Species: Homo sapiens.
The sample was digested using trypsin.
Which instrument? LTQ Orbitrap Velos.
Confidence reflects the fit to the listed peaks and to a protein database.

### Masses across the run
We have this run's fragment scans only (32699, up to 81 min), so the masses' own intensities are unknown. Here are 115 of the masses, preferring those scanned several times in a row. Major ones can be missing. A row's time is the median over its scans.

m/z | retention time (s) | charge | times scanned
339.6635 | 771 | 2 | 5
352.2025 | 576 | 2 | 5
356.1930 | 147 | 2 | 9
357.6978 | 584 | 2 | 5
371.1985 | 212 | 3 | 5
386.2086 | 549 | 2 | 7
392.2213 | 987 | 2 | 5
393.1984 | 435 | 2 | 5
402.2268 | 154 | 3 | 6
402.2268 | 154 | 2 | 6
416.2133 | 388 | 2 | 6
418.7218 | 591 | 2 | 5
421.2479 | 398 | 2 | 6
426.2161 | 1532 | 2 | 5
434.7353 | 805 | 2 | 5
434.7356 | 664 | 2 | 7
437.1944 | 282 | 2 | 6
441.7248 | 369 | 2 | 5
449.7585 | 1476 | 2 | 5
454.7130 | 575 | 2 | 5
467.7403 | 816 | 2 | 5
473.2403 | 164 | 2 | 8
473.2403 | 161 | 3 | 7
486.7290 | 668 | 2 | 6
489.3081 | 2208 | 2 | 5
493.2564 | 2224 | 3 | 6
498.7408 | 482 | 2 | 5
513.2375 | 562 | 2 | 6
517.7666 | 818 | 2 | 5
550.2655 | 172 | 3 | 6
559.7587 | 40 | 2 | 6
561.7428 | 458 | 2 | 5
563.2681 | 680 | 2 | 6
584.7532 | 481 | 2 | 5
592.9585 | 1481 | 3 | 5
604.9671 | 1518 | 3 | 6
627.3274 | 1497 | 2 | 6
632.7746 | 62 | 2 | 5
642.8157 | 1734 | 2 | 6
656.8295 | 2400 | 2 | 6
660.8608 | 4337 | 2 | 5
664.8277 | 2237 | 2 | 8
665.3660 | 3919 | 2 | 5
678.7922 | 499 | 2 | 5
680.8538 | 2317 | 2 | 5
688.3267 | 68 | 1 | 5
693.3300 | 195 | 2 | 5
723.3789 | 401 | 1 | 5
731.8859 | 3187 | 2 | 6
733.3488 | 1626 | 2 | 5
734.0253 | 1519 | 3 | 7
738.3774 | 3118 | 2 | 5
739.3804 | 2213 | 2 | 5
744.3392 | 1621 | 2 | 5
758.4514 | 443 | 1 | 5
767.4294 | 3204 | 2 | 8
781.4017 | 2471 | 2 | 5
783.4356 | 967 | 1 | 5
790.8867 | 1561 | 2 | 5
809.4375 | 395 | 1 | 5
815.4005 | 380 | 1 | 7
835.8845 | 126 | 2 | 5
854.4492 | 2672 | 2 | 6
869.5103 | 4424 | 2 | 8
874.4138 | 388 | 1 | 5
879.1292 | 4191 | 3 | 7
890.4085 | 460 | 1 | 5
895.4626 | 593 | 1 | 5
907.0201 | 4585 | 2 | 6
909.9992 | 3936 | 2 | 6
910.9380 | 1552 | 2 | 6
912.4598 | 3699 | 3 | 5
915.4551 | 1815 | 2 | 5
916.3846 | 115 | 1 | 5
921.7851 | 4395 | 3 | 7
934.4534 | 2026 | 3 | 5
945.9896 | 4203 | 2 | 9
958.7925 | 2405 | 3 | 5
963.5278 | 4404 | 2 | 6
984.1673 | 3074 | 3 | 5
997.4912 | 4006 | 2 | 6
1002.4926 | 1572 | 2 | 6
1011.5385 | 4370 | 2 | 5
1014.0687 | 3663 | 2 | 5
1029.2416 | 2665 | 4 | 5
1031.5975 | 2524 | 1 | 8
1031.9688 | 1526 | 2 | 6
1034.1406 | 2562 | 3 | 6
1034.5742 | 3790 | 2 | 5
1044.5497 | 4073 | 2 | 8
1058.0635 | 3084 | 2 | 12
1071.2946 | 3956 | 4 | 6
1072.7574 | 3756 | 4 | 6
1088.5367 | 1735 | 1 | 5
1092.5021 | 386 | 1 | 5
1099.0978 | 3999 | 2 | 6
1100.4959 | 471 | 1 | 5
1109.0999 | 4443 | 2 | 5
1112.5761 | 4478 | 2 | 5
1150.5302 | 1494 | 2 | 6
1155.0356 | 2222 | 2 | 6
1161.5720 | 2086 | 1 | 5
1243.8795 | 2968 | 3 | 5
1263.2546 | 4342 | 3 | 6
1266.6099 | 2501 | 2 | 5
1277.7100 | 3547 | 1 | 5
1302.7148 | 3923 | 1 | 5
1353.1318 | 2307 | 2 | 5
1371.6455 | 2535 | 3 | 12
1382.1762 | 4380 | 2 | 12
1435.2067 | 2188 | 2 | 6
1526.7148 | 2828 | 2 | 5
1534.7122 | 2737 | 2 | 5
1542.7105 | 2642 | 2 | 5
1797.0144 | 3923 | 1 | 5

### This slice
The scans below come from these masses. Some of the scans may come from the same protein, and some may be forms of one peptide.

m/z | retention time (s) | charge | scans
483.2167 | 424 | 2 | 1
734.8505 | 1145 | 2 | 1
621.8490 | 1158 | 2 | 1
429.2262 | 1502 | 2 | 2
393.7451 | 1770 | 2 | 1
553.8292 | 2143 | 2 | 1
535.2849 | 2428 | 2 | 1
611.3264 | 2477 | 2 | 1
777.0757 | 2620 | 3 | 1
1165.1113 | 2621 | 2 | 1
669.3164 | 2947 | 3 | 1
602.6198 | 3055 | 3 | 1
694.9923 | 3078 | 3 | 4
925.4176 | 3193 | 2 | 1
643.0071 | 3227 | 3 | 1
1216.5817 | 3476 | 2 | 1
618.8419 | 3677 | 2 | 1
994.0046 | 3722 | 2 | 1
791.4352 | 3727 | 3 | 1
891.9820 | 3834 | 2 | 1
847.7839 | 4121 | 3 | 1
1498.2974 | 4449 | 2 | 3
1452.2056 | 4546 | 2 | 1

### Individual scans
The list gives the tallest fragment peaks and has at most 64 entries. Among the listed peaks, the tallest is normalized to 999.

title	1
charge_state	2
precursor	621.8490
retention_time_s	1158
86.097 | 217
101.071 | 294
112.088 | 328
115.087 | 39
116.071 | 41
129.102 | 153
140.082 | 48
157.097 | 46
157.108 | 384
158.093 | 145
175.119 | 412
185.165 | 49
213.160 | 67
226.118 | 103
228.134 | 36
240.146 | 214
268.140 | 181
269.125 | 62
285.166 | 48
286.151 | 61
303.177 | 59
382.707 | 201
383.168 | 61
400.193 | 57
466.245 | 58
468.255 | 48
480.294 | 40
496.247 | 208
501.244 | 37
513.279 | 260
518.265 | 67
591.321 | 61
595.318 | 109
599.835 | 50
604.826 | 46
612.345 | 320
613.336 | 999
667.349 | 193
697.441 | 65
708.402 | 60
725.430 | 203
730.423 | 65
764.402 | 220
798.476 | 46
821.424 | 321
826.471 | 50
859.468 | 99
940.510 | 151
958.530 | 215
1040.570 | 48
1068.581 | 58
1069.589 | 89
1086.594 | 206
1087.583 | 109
Putative peptide: RQVEVLTNQR [0.99]
Protein: Desmin (DES, P17661)
Peak labels:
86.097: imm(L/I)
101.071: imm(Q)
112.088: imm(R-NH3)
157.108: y(1)-H2O+
158.093: y(1)-NH3+
175.119: y(1)+
185.165: int(VL-CO)
213.160: int(VL)
228.134: int(QV)
268.140: b(2)-NH3+
285.166: b(2)+
286.151: y(2)-NH3+
303.177: y(2)+
400.193: y(3)-NH3+
496.247: b(4)-NH3+
501.244: y(4)-NH3+
513.279: b(4)+
518.265: y(4)+
595.318: b(5)-NH3+
612.345: b(5)+
613.336: precursor-NH3++
708.402: b(6)-NH3+
725.430: b(6)+
730.423: y(6)+
798.476: a(7)+
826.471: b(7)+
859.468: y(7)+
940.510: b(8)+
958.530: y(8)+
1068.581: b(9)+
1086.594: y(9)+

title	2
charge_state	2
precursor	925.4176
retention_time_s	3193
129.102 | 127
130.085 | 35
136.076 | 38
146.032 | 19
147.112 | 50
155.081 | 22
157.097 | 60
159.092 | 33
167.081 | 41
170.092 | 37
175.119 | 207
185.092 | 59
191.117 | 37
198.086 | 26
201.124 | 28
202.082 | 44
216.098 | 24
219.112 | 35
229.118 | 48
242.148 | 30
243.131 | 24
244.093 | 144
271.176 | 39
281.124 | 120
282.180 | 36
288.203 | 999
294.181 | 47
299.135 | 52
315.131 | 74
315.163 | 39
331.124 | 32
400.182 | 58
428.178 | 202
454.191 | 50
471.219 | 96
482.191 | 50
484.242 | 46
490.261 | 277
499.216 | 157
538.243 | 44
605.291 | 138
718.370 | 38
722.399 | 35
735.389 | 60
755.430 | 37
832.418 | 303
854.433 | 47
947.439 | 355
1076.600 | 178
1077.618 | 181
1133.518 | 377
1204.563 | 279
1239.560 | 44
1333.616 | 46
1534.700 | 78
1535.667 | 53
Putative peptide: FAPSNEAWDNLDSDIR [0.99]
Protein: Periostin (POSTN, Q15063)
Peak labels:
157.097: int(PS-CO)
159.092: imm(W)
167.081: int(PS-H2O)
175.119: y(1)+
185.092: int(PS)
191.117: a(2)+
201.124: int(LD-CO)
202.082: int(SN)
216.098: int(NE-CO)
219.112: b(2)+
229.118: int(LD)
244.093: int(NE)
271.176: y(2)-NH3+
281.124: int(PSN-H2O)
288.203: y(2)+
299.135: int(PSN)
315.131: int(NEA)
331.124: int(SNE)
428.178: int(PSNE)
490.261: y(4)+
499.216: int(PSNEA)
605.291: y(5)+
718.370: y(6)+
832.418: y(7)+
947.439: y(8)+
1133.518: y(9)+
1204.563: y(10)+
1333.616: y(11)+
1534.700: y(13)+

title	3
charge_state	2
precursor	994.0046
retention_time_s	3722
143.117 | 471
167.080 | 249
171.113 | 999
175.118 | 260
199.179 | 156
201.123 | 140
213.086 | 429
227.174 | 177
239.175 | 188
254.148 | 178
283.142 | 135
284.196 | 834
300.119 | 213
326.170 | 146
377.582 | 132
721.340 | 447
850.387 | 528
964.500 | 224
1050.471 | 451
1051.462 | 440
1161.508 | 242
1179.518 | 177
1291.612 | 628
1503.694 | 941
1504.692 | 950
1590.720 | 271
Putative peptide: AVLLSPDLQAEEWSC(cam)LR [0.99]
Protein: MAM domain-containing protein 2 (MAMDC2, Q7Z304)
Peak labels:
143.117: a(2)+
171.113: b(2)+
175.118: y(1)+
199.179: int(LL-CO)
201.123: int(LS)
213.086: int(PD)
227.174: int(LL)
284.196: b(3)+
300.119: int(SPD)
326.170: int(PDL)
721.340: y(5)+
850.387: y(6)+
1050.471: y(8)+
1161.508: y(9)-NH3+
1291.612: y(10)+
1503.694: y(12)+
1504.692: y(12)+ iso1
1590.720: y(13)+

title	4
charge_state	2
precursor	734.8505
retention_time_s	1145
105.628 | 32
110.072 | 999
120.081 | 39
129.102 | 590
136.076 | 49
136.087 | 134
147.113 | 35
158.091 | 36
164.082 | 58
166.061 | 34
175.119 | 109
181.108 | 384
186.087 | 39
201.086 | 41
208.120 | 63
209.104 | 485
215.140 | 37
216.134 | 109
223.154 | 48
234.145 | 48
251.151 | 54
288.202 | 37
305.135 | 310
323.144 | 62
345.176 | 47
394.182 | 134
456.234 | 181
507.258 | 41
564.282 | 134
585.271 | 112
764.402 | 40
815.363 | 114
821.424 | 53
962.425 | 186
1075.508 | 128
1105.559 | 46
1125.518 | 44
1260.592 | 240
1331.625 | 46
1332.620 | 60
Putative peptide: HANALFTEEHGSR [0.99]
Protein: Collagen alpha-5(VI) chain (COL6A5, A8TX70)
Peak labels:
110.072: imm(H)
120.081: imm(F)
158.091: y(1)-NH3+
175.119: y(1)+
181.108: a(2)+
186.087: int(AN)
209.104: b(2)+
305.135: b(3)-H2O+
323.144: b(3)+
394.182: b(4)+
456.234: y(4)+
507.258: b(5)+
585.271: y(5)+
815.363: y(7)+
962.425: y(8)+
1075.508: y(9)+
1260.592: y(11)+
1331.625: y(12)+
1332.620: y(12)+ iso1

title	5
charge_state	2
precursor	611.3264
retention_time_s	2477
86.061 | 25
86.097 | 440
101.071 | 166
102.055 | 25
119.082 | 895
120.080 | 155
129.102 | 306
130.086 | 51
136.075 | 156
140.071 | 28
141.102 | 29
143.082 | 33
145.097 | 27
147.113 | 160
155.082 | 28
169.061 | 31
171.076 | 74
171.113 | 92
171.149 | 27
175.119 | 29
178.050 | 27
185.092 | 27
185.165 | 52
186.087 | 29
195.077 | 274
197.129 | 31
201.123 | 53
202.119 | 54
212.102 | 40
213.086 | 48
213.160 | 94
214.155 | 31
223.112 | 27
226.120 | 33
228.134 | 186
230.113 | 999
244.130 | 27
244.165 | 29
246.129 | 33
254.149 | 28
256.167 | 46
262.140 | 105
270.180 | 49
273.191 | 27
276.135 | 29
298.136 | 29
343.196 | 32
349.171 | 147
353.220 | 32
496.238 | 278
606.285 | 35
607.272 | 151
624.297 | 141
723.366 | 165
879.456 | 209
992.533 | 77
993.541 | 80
Putative peptide: TQIGVVQFSDK [0.99]
Protein: Collagen alpha-5(VI) chain (COL6A5, A8TX70)
Peak labels:
86.097: imm(L/I)
101.071: imm(Q)
120.080: imm(F)
129.102: y(1)-H2O+
130.086: y(1)-NH3+
147.113: y(1)+
171.113: int(IG)
202.119: a(2)+
212.102: b(2)-H2O+
213.086: b(2)-NH3+
228.134: int(VQ)
230.113: b(2)+
244.130: y(2)-H2O+
256.167: int(GVV)
262.140: y(2)+
270.180: int(IGV)
276.135: int(QF)
343.196: b(3)+
349.171: y(3)+
496.238: y(4)+
606.285: y(5)-H2O+
607.272: y(5)-NH3+
624.297: y(5)+
723.366: y(6)+
879.456: y(8)+
992.533: y(9)+
993.541: y(9)+ iso1

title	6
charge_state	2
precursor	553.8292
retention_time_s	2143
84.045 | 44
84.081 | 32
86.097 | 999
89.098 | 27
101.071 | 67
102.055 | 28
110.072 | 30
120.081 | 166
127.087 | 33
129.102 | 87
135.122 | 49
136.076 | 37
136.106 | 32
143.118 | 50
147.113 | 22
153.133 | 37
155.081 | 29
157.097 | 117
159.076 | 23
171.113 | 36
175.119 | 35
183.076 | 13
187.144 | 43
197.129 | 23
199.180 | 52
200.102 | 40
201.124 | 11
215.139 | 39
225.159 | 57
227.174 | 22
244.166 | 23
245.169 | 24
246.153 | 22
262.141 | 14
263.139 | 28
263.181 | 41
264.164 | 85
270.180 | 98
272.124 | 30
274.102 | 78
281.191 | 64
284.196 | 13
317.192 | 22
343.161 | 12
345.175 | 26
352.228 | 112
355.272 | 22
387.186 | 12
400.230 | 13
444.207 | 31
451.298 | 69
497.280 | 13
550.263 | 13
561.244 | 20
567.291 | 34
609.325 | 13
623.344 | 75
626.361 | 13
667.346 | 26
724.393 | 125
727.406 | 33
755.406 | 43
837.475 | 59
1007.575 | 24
Putative peptide: VLSQIDVAQK(+6) [0.75]; or another sequence or form [0.25]
Protein: Dystrophin (DMD, P11532), if the peptide is right
Peak labels:
84.045: imm(Q-NH3)
86.097: imm(L/I)
101.071: imm(Q)
135.122: y(1)-H2O+
136.106: y(1)-NH3+
153.133: y(1)+
263.181: y(2)-H2O+
264.164: y(2)-NH3+
281.191: y(2)+
352.228: y(3)+
444.207: int(SQID)
451.298: y(4)+
1007.575: y(9)+

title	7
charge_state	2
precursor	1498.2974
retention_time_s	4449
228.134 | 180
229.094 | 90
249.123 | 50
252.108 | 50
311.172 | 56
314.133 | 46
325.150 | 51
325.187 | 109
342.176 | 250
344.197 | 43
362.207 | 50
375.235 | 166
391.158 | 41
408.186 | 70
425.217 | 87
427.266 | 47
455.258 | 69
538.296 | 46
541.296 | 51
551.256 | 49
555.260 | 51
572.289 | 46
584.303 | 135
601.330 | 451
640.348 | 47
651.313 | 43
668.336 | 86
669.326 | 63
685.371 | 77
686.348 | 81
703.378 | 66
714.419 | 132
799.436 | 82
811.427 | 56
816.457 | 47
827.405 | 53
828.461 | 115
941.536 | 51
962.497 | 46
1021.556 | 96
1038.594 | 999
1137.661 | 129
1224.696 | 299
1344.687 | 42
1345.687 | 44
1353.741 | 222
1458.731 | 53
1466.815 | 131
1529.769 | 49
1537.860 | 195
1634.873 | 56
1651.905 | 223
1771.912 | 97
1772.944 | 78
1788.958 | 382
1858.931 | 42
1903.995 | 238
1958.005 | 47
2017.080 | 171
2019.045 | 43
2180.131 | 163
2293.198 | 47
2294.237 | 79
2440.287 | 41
Putative peptide: LNNLTFLYLDHNALESVPLNLPESLR [0.99]
Protein: Mimecan (OGN, P20774)
Peak labels:
228.134: b(2)+
229.094: int(NN)
249.123: int(TF)
252.108: int(HN)
314.133: int(PES)
325.150: b(3)-NH3+
325.187: int(PLN)
342.176: b(3)+
344.197: int(LTF-H2O)
362.207: int(LTF)
375.235: y(3)+
427.266: a(4)+
455.258: b(4)+
538.296: b(5)-H2O+
584.303: y(5)-NH3+
601.330: y(5)+
685.371: b(6)-H2O+
686.348: b(6)-NH3+
703.378: b(6)+
714.419: y(6)+
799.436: b(7)-NH3+
811.427: y(7)-NH3+
816.457: b(7)+
828.461: y(7)+
941.536: y(8)+
962.497: b(8)-NH3+
1021.556: y(9)-NH3+
1038.594: y(9)+
1137.661: y(10)+
1224.696: y(11)+
1344.687: b(11)+
1345.687: b(24)-H2O++
1353.741: y(12)+
1458.731: b(12)+
1466.815: y(13)+
1529.769: b(13)+
1537.860: y(14)+
1634.873: y(15)-NH3+
1651.905: y(15)+
1771.912: b(15)+
1788.958: y(16)+
1858.931: b(16)+
1903.995: y(17)+
1958.005: b(17)+
2017.080: y(18)+
2180.131: y(19)+
2293.198: y(20)+
2440.287: y(21)+

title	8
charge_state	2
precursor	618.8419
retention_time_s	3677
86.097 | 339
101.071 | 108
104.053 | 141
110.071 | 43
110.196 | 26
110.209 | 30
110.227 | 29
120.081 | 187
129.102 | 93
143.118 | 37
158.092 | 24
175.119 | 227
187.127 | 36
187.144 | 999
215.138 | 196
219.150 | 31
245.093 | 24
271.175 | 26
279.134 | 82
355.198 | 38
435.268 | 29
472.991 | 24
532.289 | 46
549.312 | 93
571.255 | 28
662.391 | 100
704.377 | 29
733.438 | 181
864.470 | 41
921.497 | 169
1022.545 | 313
Putative peptide: TLTGMALNFIR [0.99]
Protein: Collagen alpha-1(XII) chain (COL12A1, Q99715)
Peak labels:
86.097: imm(L/I)
104.053: imm(M)
120.081: imm(F)
158.092: y(1)-NH3+
175.119: y(1)+
187.144: a(2)+
215.138: b(2)+
271.175: y(2)-NH3+
355.198: b(4)-H2O+
435.268: y(3)+
532.289: y(4)-NH3+
549.312: y(4)+
662.391: y(5)+
733.438: y(6)+
864.470: y(7)+
921.497: y(8)+
1022.545: y(9)+

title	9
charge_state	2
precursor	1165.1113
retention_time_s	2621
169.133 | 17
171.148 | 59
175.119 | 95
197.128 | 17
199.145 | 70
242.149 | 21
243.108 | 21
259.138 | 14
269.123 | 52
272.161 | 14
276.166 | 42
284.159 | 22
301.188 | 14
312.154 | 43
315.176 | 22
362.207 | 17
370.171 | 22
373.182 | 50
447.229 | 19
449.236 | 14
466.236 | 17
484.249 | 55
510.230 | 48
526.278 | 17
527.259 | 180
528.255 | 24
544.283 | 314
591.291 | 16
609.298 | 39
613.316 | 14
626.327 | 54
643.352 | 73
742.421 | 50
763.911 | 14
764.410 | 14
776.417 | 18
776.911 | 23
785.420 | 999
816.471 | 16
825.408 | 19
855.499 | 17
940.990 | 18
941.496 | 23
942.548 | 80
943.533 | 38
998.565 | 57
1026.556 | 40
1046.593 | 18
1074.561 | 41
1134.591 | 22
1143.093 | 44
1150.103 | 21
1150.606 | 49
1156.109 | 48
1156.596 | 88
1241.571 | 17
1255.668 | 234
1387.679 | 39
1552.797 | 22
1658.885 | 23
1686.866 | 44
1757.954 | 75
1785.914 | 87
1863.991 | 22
Putative peptide: VVYSPVDGTRPSESIVVPGNTR [0.99]
Protein: Collagen alpha-1(XII) chain (COL12A1, Q99715)
Peak labels:
169.133: int(PV-CO)
171.148: a(2)+
175.119: y(1)+
197.128: int(PV)
199.145: b(2)+
259.138: y(2)-NH3+
269.123: int(PGN)
276.166: y(2)+
284.159: int(SPV)
312.154: int(PVD)
315.176: int(GTR)
362.207: b(3)+
370.171: int(PGNT)
373.182: y(3)-NH3+
447.229: y(4)+
449.236: b(4)+
526.278: y(5)-H2O+
527.259: y(5)-NH3+
544.283: y(5)+
613.316: int(PSESIV)
626.327: y(6)-NH3+
643.352: y(6)+
742.421: y(7)+
776.417: y(15)-H2O++
776.911: y(15)-NH3++
785.420: y(15)++
855.499: y(8)+
940.990: y(18)++
941.496: y(18)++ iso1
942.548: y(9)+
1074.561: b(10)+
1156.109: precursor-H2O++
1156.596: precursor-NH3++
1255.668: y(12)+
1387.679: b(13)+
1552.797: y(15)-NH3+
1686.866: b(16)+
1785.914: b(17)+

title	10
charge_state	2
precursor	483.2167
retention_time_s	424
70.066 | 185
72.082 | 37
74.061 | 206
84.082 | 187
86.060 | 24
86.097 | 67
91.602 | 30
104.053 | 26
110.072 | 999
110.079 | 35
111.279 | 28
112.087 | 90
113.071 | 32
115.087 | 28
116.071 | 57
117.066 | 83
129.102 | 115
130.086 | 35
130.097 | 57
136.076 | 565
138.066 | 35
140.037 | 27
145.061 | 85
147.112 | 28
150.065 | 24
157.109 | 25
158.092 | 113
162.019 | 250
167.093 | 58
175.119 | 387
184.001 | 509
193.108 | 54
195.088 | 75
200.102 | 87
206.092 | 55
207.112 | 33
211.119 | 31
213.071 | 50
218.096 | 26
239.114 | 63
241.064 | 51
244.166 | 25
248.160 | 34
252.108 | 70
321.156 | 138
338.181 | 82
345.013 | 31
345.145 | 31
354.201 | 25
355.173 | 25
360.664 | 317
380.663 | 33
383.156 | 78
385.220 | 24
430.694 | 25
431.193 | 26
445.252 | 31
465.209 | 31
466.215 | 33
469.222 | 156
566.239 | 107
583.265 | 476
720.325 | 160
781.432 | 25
Putative peptide: SGTHNMYR [0.99]
Protein: Large ribosomal subunit protein eL20 (RPL18A, Q02543)
Peak labels:
74.061: imm(T)
104.053: imm(M)
110.072: imm(H)
112.087: imm(R-NH3)
117.066: a(2)+
136.076: imm(Y)
145.061: b(2)+
157.109: y(1)-H2O+
158.092: y(1)-NH3+
175.119: y(1)+
211.119: int(TH-CO)
239.114: int(TH)
252.108: int(HN)
321.156: y(2)-NH3+
338.181: y(2)+
360.664: y(5)++
430.694: y(7)-H2O++
431.193: y(7)-H2O++ iso1
469.222: y(3)+
566.239: y(4)-NH3+
583.265: y(4)+
720.325: y(5)+

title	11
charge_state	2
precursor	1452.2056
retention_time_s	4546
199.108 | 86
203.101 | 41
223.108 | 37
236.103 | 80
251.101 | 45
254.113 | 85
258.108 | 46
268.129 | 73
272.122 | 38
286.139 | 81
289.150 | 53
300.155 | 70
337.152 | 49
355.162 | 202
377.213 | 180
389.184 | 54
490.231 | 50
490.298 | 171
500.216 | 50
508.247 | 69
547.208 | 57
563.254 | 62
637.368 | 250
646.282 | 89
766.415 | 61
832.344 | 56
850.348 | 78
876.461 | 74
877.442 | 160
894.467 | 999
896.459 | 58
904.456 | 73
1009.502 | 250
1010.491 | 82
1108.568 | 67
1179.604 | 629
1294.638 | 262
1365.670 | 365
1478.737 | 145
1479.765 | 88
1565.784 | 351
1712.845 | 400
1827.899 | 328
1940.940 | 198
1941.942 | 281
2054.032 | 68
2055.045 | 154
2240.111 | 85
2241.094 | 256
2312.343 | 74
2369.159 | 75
Putative peptide: TPSSYGAGELLDFSLADAVN(deam)QEFLTTR [0.99]
Protein: Desmin (DES, P17661)
Peak labels:
199.108: b(2)+
203.101: int(TT)
223.108: int(SY-CO)
251.101: int(SY)
254.113: int(PSS-H2O)
258.108: int(QE)
268.129: b(3)-H2O+
272.122: int(PSS)
286.139: b(3)+
300.155: int(GEL)
355.162: b(4)-H2O+
377.213: y(3)+
490.298: y(4)+
637.368: y(5)+
646.282: b(7)-H2O+
766.415: y(6)+
832.344: b(9)-H2O+
850.348: b(9)+
876.461: y(7)-H2O+
877.442: y(7)-NH3+
894.467: y(7)+
1009.502: y(8)+
1108.568: y(9)+
1179.604: y(10)+
1294.638: y(11)+
1365.670: y(12)+
1478.737: y(13)+
1565.784: y(14)+
1712.845: y(15)+
1827.899: y(16)+
1940.940: y(17)+
1941.942: y(17)+ iso1
2054.032: y(18)+
2055.045: y(18)+ iso1
2240.111: y(20)+

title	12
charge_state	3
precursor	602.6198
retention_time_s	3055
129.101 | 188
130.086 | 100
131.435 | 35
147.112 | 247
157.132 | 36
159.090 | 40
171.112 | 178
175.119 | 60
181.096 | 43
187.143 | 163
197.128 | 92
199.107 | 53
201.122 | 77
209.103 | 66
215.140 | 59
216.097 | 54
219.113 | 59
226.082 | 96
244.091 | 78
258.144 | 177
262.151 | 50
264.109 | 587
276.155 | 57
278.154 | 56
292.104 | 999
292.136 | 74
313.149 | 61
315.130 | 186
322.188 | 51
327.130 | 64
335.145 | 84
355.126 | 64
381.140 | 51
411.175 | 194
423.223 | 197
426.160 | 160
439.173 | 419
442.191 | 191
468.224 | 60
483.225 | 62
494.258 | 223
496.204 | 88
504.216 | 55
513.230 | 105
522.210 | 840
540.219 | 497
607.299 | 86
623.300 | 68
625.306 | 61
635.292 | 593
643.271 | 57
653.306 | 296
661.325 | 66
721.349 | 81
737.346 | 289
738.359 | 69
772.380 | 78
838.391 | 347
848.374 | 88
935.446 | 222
Putative peptide: D(-h2o)GHFTLFAPTNEAFEK [0.85]; or another sequence or form [0.15]
Protein: Periostin (POSTN, Q15063)
Peak labels:
129.101: y(1)-H2O+
130.086: y(1)-NH3+
147.112: y(1)+
171.112: int(PT-CO)
181.096: int(PT-H2O)
187.143: int(TL-CO)
197.128: int(TL-H2O)
199.107: int(PT)
215.140: int(TL)
216.097: int(TN)
219.113: int(FA)
226.082: int(NE-H2O)
244.091: int(NE)
258.144: y(2)-H2O+
264.109: a(3)+
276.155: y(2)+
292.104: b(3)+
313.149: int(PTN)
315.130: int(NEA)
411.175: a(4)+
423.223: y(3)+
439.173: b(4)+
442.191: int(PTNE)
468.224: y(8)++
494.258: y(4)+
513.230: int(PTNEA)
522.210: b(5)-H2O+
540.219: b(5)+
623.300: y(5)+
625.306: y(11)-NH3++
635.292: b(6)-H2O+
653.306: b(6)+
737.346: y(6)+
838.391: y(7)+
935.446: y(8)+

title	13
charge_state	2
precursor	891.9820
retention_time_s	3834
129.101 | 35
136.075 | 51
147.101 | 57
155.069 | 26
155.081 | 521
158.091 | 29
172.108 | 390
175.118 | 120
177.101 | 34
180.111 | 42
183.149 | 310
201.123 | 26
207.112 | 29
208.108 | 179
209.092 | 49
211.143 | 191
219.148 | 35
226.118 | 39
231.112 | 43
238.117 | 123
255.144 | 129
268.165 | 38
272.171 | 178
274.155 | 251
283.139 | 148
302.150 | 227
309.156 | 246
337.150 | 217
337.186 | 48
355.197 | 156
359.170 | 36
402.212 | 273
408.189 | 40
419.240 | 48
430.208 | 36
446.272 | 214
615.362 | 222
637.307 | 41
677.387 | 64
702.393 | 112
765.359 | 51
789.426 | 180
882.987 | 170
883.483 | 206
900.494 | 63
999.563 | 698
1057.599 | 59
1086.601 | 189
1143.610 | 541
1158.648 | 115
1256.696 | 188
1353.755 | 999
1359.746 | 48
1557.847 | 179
Putative peptide: GAPGFPLGSPLSSPVFPR [0.98]
Protein: Desmin (DES, P17661)
Peak labels:
155.081: int(PG)
158.091: y(1)-NH3+
175.118: y(1)+
183.149: int(PL-CO)
201.123: int(LS)
208.108: b(3)-H2O+
211.143: int(PL)
226.118: b(3)+
255.144: y(2)-NH3+
268.165: int(PLG)
272.171: y(2)+
283.139: b(4)+
302.150: int(PGF)
355.197: int(PLGS)
402.212: y(3)-NH3+
419.240: y(3)+
430.208: b(5)+
615.362: y(5)+
677.387: y(13)++
702.393: y(6)+
789.426: y(7)+
882.987: precursor-H2O++
883.483: precursor-NH3++
999.563: y(9)+
1086.601: y(10)+
1143.610: y(11)+
1256.696: y(12)+
1353.755: y(13)+
1557.847: y(15)+

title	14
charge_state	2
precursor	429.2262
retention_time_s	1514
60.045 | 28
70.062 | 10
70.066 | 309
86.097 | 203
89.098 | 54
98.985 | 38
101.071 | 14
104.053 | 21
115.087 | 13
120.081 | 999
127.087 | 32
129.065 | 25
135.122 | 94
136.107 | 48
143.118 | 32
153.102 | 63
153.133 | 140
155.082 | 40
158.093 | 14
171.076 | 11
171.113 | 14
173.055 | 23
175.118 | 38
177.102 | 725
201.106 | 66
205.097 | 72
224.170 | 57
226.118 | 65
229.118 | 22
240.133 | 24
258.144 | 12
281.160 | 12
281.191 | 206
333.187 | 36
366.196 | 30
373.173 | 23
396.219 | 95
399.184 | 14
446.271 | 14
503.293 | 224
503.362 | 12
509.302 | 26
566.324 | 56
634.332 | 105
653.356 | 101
Putative peptide: QPEGLGTR [0.98]
Protein: Desmoglein-4 (DSG4, Q86SJ6)
Peak labels:
70.066: imm(P)
86.097: imm(L/I)
101.071: a(1)+
158.093: y(1)-NH3+
175.118: y(1)+
226.118: b(2)+
333.187: y(3)+
446.271: y(4)+
503.293: y(5)+

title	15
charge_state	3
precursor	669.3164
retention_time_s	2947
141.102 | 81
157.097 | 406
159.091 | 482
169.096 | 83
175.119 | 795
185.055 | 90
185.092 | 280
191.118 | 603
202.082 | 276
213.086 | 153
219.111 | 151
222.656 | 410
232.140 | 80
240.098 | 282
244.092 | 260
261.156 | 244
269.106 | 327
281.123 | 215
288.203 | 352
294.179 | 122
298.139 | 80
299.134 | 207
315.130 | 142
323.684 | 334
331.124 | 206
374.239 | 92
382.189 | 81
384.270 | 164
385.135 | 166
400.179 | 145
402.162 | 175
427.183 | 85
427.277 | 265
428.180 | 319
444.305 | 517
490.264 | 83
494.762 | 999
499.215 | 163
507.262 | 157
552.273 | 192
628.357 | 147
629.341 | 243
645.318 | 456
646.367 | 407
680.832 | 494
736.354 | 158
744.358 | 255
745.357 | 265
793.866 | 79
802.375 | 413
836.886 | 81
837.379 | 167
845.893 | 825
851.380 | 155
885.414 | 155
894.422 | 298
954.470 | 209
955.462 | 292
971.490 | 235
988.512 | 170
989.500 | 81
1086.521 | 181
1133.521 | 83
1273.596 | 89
Compared with scan 2, the neutral mass is about 156.11 Da heavier. Shared peaks include scan 2's b(2)+ and y(1)+. Shifted by that mass: scan 2's y(2)+ to 444.305 (y(3)+ here), y(4)+ to 646.367 (y(5)+ here), y(7)+ to 988.512 (y(8)+ here).
Putative peptide: FAPSNEAWDNLDSDIRR [0.99]
Protein: Periostin (POSTN, Q15063)
Peak labels:
141.102: int(AP-CO)
157.097: int(PS-CO)
159.091: imm(W)
169.096: int(AP)
175.119: y(1)+
185.092: int(PS)
191.118: a(2)+
202.082: int(SN)
219.111: b(2)+
222.656: y(3)++
244.092: int(NE)
281.123: int(PSN-H2O)
299.134: int(PSN)
315.130: int(NEA)
323.684: y(5)++
331.124: int(SNE)
402.162: int(SNEA)
427.277: y(3)-NH3+
428.180: int(PSNE)
444.305: y(3)+
494.762: y(8)++
499.215: int(PSNEA)
552.273: y(9)++
628.357: y(5)-H2O+
629.341: y(5)-NH3+
645.318: y(10)++
646.367: y(5)+
680.832: y(11)++
736.354: y(12)-H2O++
744.358: y(6)-NH3+
745.357: y(12)++
793.866: y(13)-NH3++
802.375: y(13)++
836.886: y(14)-H2O++
837.379: y(14)-NH3++
845.893: y(14)++
885.414: y(15)-H2O++
894.422: y(15)++
971.490: y(8)-NH3+
988.512: y(8)+
1086.521: y(9)-NH3+

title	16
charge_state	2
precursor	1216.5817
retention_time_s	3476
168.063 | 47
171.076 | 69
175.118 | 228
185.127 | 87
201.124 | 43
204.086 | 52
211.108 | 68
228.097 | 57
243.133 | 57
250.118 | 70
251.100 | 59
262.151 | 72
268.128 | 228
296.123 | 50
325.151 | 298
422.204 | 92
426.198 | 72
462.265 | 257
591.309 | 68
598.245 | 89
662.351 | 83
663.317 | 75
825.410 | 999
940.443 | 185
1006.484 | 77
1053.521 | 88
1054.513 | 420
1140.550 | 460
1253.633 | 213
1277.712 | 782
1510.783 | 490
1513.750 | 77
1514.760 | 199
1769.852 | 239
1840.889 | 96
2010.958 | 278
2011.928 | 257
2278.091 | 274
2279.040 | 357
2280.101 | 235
Putative peptide: GPP(ox)GPP(ox)GASGDGSLLSLDYAELSSR [0.70]; or another sequence or form [0.30]
Protein: Collagen alpha-1(XVII) chain (COL17A1, Q9UMD9), if the peptide is right
Peak labels:
171.076: int(P(ox)G)
175.118: y(1)+
201.124: int(SL)
211.108: int(PP(ox))
243.133: int(EL)
250.118: b(3)-H2O+
262.151: y(2)+
268.128: b(3)+
325.151: b(4)+
422.204: b(5)+
426.198: int(PP(ox)GAS)
462.265: y(4)+
591.309: y(5)+
662.351: y(6)+
663.317: b(8)+
825.410: y(7)+
940.443: y(8)+
1053.521: y(9)+
1054.513: y(21)++
1140.550: y(10)+
1253.633: y(11)+
1510.783: y(14)+
1769.852: y(17)+
1840.889: y(18)+
2010.958: y(20)+
2278.091: y(23)+

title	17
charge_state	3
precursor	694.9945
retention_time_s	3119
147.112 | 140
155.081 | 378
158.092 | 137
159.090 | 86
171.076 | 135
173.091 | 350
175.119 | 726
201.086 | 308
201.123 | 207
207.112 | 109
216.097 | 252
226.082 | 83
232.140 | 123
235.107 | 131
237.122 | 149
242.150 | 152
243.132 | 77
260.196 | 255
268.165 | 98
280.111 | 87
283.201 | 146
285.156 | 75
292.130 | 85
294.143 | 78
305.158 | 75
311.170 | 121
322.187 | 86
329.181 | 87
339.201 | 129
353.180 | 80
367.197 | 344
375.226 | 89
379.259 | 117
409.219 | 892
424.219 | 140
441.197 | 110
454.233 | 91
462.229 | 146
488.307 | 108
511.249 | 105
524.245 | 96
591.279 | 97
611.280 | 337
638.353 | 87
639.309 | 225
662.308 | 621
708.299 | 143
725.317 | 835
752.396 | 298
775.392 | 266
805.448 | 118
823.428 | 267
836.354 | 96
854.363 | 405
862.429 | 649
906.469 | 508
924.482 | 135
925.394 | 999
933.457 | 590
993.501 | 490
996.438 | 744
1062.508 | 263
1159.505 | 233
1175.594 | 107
Putative peptide: GPP(ox)GVSGALATYAAENSDSFR [0.65]; or GP(ox)PGVSGALATYAAENSDSFR [0.05]; or another sequence or form [0.30]
The site of the modification is ambiguous.
Protein: Collagen alpha-1(XVII) chain (COL17A1, Q9UMD9), if the peptide is right
Peak labels for the first candidate:
155.081: b(2)+
158.092: y(1)-NH3+
171.076: int(P(ox)G)
173.091: int(AT)
175.119: y(1)+
201.086: int(AE)
207.112: int(YA-CO)
216.097: int(SGA)
235.107: int(YA)
242.150: int(GAL)
305.158: y(2)-NH3+
322.187: y(2)+
329.181: int(SGAL)
367.197: int(PP(ox)GV)
409.219: y(3)+
424.219: b(5)+
454.233: int(PP(ox)GVS)
511.249: b(6)+
524.245: y(4)+
611.280: y(5)+
639.309: b(8)+
708.299: y(6)-NH3+
725.317: y(6)+
752.396: b(9)+
823.428: b(10)+
836.354: y(7)-H2O+
854.363: y(7)+
906.469: b(11)-H2O+
924.482: b(11)+
925.394: y(8)+
996.438: y(9)+
1159.505: y(10)+

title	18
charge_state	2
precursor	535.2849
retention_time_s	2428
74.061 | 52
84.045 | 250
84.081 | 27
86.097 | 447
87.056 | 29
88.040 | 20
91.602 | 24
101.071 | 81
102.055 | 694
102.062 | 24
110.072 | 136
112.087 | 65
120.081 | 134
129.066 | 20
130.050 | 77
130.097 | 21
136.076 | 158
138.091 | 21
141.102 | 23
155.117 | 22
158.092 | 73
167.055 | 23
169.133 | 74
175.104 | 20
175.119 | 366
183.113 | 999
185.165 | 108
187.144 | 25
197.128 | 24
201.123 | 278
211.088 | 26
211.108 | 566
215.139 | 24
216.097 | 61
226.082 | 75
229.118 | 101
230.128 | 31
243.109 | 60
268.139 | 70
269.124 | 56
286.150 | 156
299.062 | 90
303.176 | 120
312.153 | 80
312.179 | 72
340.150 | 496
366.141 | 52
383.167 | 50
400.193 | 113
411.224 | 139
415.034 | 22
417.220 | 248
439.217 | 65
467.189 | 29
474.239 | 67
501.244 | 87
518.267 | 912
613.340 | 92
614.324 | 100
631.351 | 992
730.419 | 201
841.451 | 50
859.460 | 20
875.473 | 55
Compared with scan 1, the neutral mass is about 173.13 Da lighter. Recurring here: scan 1's y(1)+, y(2)+, y(4)+, y(6)+ and y(7)+. Moved by the same mass: that scan's b(4)+ to 340.150 (b(3)+ here), b(5)+ to 439.217 (b(4)+ here).
Putative peptide: (pyro)-QVEVLTNQR [0.99]
Protein: Desmin (DES, P17661)
Peak labels:
74.061: imm(T)
84.045: a(1)+
86.097: imm(L/I)
87.056: imm(N)
101.071: imm(Q)
102.055: imm(E)
112.087: imm(R-NH3)
158.092: y(1)-NH3+
175.119: y(1)+
183.113: a(2)+
187.144: int(LT-CO)
197.128: int(LT-H2O)
201.123: int(VE-CO)
211.108: b(2)+
215.139: int(LT)
216.097: int(TN)
229.118: int(VE)
243.109: int(NQ)
286.150: y(2)-NH3+
303.176: y(2)+
312.153: a(3)+
340.150: b(3)+
400.193: y(3)-NH3+
411.224: a(4)+
417.220: y(3)+
439.217: b(4)+
501.244: y(4)-NH3+
518.267: y(4)+
613.340: y(5)-H2O+
614.324: y(5)-NH3+
631.351: y(5)+
730.419: y(6)+
841.451: y(7)-H2O+
859.460: y(7)+

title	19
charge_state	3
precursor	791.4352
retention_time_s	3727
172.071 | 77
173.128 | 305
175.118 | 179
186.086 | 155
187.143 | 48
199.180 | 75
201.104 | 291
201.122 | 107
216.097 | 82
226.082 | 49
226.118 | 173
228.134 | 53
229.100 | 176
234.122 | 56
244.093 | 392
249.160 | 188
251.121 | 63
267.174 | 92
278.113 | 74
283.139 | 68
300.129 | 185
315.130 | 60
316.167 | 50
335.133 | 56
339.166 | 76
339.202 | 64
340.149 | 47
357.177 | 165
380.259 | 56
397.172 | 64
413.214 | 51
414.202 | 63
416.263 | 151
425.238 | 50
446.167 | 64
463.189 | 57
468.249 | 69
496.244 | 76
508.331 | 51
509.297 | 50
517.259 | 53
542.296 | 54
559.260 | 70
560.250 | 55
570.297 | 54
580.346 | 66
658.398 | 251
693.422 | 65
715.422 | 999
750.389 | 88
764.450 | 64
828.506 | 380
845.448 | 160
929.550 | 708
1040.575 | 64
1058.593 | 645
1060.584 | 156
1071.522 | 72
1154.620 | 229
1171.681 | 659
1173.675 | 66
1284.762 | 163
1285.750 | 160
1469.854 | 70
Putative peptide: VGLNELYNGQILETIGGK(cam)QLR [0.75]; or another sequence or form [0.25]
Protein: Periostin (POSTN, Q15063), if the peptide is right
Peak labels:
172.071: int(NG)
175.118: y(1)+
186.086: int(GQ)
216.097: int(NE-CO)
226.082: int(NE-H2O)
228.134: int(LN)
244.093: int(NE)
278.113: int(YN)
300.129: int(NGQ)
335.133: int(YNG)
339.166: int(LNE-H2O)
357.177: int(LNE)
413.214: int(NGQI)
416.263: y(3)+
496.244: b(5)-NH3+
658.398: y(5)+
715.422: y(6)+
828.506: y(7)+
929.550: y(8)+
1040.575: y(9)-H2O+
1058.593: y(9)+
1071.522: b(10)-NH3+
1171.681: y(10)+
1284.762: y(11)+
1469.854: y(13)+

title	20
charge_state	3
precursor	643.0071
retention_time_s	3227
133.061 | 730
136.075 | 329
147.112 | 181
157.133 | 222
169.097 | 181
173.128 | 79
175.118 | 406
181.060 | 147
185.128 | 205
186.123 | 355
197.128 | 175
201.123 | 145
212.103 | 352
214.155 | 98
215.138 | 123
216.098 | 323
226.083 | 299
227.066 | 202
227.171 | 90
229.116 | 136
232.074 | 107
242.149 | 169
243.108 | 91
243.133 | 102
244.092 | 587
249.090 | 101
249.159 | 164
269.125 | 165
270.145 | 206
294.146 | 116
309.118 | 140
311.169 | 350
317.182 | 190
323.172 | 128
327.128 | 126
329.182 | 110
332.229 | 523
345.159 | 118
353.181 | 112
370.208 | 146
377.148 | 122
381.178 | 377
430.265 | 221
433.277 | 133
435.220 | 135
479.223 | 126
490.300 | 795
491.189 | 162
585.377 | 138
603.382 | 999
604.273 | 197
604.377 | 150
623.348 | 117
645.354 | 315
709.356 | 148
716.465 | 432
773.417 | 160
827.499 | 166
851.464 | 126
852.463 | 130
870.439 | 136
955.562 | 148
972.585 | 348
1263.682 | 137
Putative peptide: DQGPNVC(cam)ALQQILGTK(cam)K [0.85]; or DQGPNVC(cam)ALQQILGTKK(cam) [0.05]
The site of the modification is ambiguous.
Protein: Periostin (POSTN, Q15063)
Peak labels for the first candidate:
147.112: y(1)+
216.098: a(2)+
226.083: b(2)-H2O+
227.066: b(2)-NH3+
244.092: b(2)+
269.125: int(GPN)
311.169: int(PNV)
332.229: y(2)+
345.159: int(C(cam)AL)
370.208: int(LQQ)
433.277: y(3)+
490.300: y(4)+
585.377: y(5)-H2O+
603.382: y(5)+
716.465: y(6)+
827.499: y(7)-NH3+
955.562: y(8)-NH3+
972.585: y(8)+

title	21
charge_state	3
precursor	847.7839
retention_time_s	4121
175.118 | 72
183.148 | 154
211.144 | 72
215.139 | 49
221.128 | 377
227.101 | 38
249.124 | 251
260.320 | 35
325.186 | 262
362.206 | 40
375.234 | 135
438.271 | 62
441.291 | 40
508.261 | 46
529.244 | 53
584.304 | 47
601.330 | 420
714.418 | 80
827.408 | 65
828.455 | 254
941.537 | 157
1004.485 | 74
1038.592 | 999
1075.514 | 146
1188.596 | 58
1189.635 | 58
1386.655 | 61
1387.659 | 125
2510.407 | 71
Against scan 7, this peptide measures about 454.25 Da lighter. Recurring here: that scan's y(3)+, y(5)+, y(6)+, y(7)+, y(8)+ and y(9)+. Shifted by that mass: scan 7's b(6)+ to 249.124 (b(2)+ here), b(7)+ to 362.206 (b(3)+ here), b(12)+ to 1004.485 (b(8)+ here), b(13)+ to 1075.514 (b(9)+ here).
Putative peptide: TFLYLDHNALESVPLNLPESLR [0.99]
Protein: Mimecan (OGN, P20774)
Peak labels:
175.118: y(1)+
183.148: int(PL-CO)
211.144: int(PL)
221.128: a(2)+
227.101: int(PE)
249.124: b(2)+
325.186: int(PLN)
362.206: b(3)+
375.234: y(3)+
438.271: int(PLNL)
584.304: y(5)-NH3+
601.330: y(5)+
714.418: y(6)+
828.455: y(7)+
941.537: y(8)+
1004.485: b(8)+
1038.592: y(9)+
1075.514: b(9)+
1188.596: b(10)+
1386.655: b(12)-H2O+
1387.659: b(12)-NH3+

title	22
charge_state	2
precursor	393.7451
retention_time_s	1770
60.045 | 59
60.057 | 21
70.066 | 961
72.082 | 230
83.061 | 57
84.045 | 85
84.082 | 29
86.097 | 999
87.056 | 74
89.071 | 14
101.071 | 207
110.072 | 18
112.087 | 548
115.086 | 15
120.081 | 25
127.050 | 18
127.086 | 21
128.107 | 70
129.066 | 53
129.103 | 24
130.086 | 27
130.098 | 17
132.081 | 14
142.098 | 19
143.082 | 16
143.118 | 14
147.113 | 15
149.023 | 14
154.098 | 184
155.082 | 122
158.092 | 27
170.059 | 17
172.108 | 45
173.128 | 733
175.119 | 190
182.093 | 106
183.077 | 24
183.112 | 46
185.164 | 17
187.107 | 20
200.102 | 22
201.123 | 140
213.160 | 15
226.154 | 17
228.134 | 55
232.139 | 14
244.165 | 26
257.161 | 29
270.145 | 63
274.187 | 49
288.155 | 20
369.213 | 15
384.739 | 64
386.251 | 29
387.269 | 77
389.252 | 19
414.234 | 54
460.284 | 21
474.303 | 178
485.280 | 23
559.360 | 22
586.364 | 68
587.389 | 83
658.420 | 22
Putative peptide: QALSLVR [0.99]
Protein: Laminin subunit gamma-2 (LAMC2, Q13753)
Peak labels:
60.045: imm(S)
72.082: imm(V)
84.045: imm(Q-NH3)
86.097: imm(L/I)
101.071: a(1)+
112.087: imm(R-NH3)
158.092: y(1)-NH3+
172.108: a(2)+
175.119: y(1)+
182.093: b(2)-H2O+
183.077: b(2)-NH3+
200.102: b(2)+
257.161: y(2)-NH3+
274.187: y(2)+
384.739: precursor-H2O++
387.269: y(3)+
474.303: y(4)+
587.389: y(5)+
658.420: y(6)+

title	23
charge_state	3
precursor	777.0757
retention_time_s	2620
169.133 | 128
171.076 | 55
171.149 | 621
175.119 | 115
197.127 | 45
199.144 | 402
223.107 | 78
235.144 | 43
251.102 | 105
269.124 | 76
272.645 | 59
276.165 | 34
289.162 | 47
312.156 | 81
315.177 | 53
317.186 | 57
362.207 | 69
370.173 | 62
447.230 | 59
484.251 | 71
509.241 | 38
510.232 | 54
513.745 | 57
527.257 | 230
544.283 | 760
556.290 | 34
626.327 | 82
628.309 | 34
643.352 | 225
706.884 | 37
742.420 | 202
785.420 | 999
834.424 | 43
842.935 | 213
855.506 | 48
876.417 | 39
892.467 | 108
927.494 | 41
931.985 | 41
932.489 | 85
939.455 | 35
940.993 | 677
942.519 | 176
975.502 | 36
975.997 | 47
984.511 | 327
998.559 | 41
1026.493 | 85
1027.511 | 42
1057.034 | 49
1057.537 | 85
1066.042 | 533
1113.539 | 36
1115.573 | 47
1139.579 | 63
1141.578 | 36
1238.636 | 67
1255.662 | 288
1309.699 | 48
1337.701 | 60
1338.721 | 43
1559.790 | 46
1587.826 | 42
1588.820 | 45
Same neutral mass as scan 9, in a different charge state and at about the same time. The peaks in common include that scan's y(4)+, y(5)+, y(6)+, y(7)+, y(8)+, y(12)+, y(15)++ and y(18)++.
Putative peptide: VVYSPVDGTRPSESIVVPGNTR [0.99]
Protein: Collagen alpha-1(XII) chain (COL12A1, Q99715)
Peak labels:
169.133: int(PV-CO)
171.149: a(2)+
175.119: y(1)+
197.127: int(PV)
199.144: b(2)+
223.107: int(YS-CO)
251.102: int(YS)
269.124: int(PGN)
272.645: y(5)++
276.165: y(2)+
312.156: int(PVD)
315.177: int(GTR)
362.207: b(3)+
370.173: int(PGNT)
447.230: y(4)+
527.257: y(5)-NH3+
544.283: y(5)+
626.327: y(6)-NH3+
643.352: y(6)+
742.420: y(7)+
785.420: y(15)++
834.424: y(16)-NH3++
842.935: y(16)++
855.506: y(8)+
892.467: y(17)++
931.985: y(18)-H2O++
932.489: y(18)-NH3++
940.993: y(18)++
975.502: y(19)-H2O++
975.997: y(19)-NH3++
984.511: y(19)++
1057.034: y(20)-H2O++
1057.537: b(10)-NH3+
1066.042: y(20)++
1115.573: y(21)++
1141.578: y(11)-NH3+
1238.636: y(12)-NH3+
1255.662: y(12)+

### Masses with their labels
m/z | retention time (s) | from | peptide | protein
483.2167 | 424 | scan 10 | SGTHNMYR | RPL18A
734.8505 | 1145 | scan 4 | HANALFTEEHGSR | COL6A5
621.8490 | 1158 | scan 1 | RQVEVLTNQR | DES
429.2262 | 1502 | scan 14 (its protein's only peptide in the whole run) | QPEGLGTR | DSG4 (rests on one peptide)
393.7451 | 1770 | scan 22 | QALSLVR | LAMC2
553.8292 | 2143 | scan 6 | VLSQIDVAQK(+6) (uncertain) | DMD, if the peptide is right
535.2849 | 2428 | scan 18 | (pyro)-QVEVLTNQR | DES
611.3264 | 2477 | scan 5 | TQIGVVQFSDK | COL6A5
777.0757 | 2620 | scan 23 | VVYSPVDGTRPSESIVVPGNTR | COL12A1
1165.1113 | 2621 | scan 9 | VVYSPVDGTRPSESIVVPGNTR | COL12A1
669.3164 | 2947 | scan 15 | FAPSNEAWDNLDSDIRR | POSTN
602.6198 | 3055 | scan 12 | D(-h2o)GHFTLFAPTNEAFEK | POSTN
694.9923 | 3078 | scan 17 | GPP(ox)GVSGALATYAAENSDSFR (uncertain) | COL17A1, if the peptide is right
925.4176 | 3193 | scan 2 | FAPSNEAWDNLDSDIR | POSTN
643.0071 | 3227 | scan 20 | DQGPNVC(cam)ALQQILGTK(cam)K (site uncertain) | POSTN
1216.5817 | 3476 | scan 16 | GPP(ox)GPP(ox)GASGDGSLLSLDYAELSSR (uncertain) | COL17A1, if the peptide is right
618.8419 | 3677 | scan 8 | TLTGMALNFIR | COL12A1
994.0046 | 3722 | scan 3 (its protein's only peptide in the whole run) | AVLLSPDLQAEEWSC(cam)LR | MAMDC2 (rests on one peptide)
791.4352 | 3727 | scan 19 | VGLNELYNGQILETIGGK(cam)QLR (uncertain) | POSTN, if the peptide is right
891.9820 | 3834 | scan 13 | GAPGFPLGSPLSSPVFPR | DES
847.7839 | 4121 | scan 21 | TFLYLDHNALESVPLNLPESLR | OGN
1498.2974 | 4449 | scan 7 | LNNLTFLYLDHNALESVPLNLPESLR | OGN
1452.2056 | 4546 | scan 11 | TPSSYGAGELLDFSLADAVN(deam)QEFLTTR | DES

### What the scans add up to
- Scans 1, 11, 13 and 18: 4 peptides of Desmin (DES, P17661). These scans cover residues 20-37, 79-105 and 164-173 of its 470 residues.
- Scans 2, 12, 15 and 20: 4 peptides of Periostin (POSTN, Q15063). These scans cover residues 38-54, 135-151 and 266-281 of its 836 residues. Scan 19 may belong here too.
- Scans 4 and 5: 2 peptides of Collagen alpha-5(VI) chain (COL6A5, A8TX70). These scans cover residues 665-675 and 899-911 of its 2615 residues.
- Scans 7 and 21: 2 peptides of Mimecan (OGN, P20774). These scans cover residues 212-237 of its 298 residues.
- Scans 8, 9 and 23: 2 peptides of Collagen alpha-1(XII) chain (COL12A1, Q99715). These scans cover residues 1276-1286 and 1966-1987 of its 3063 residues.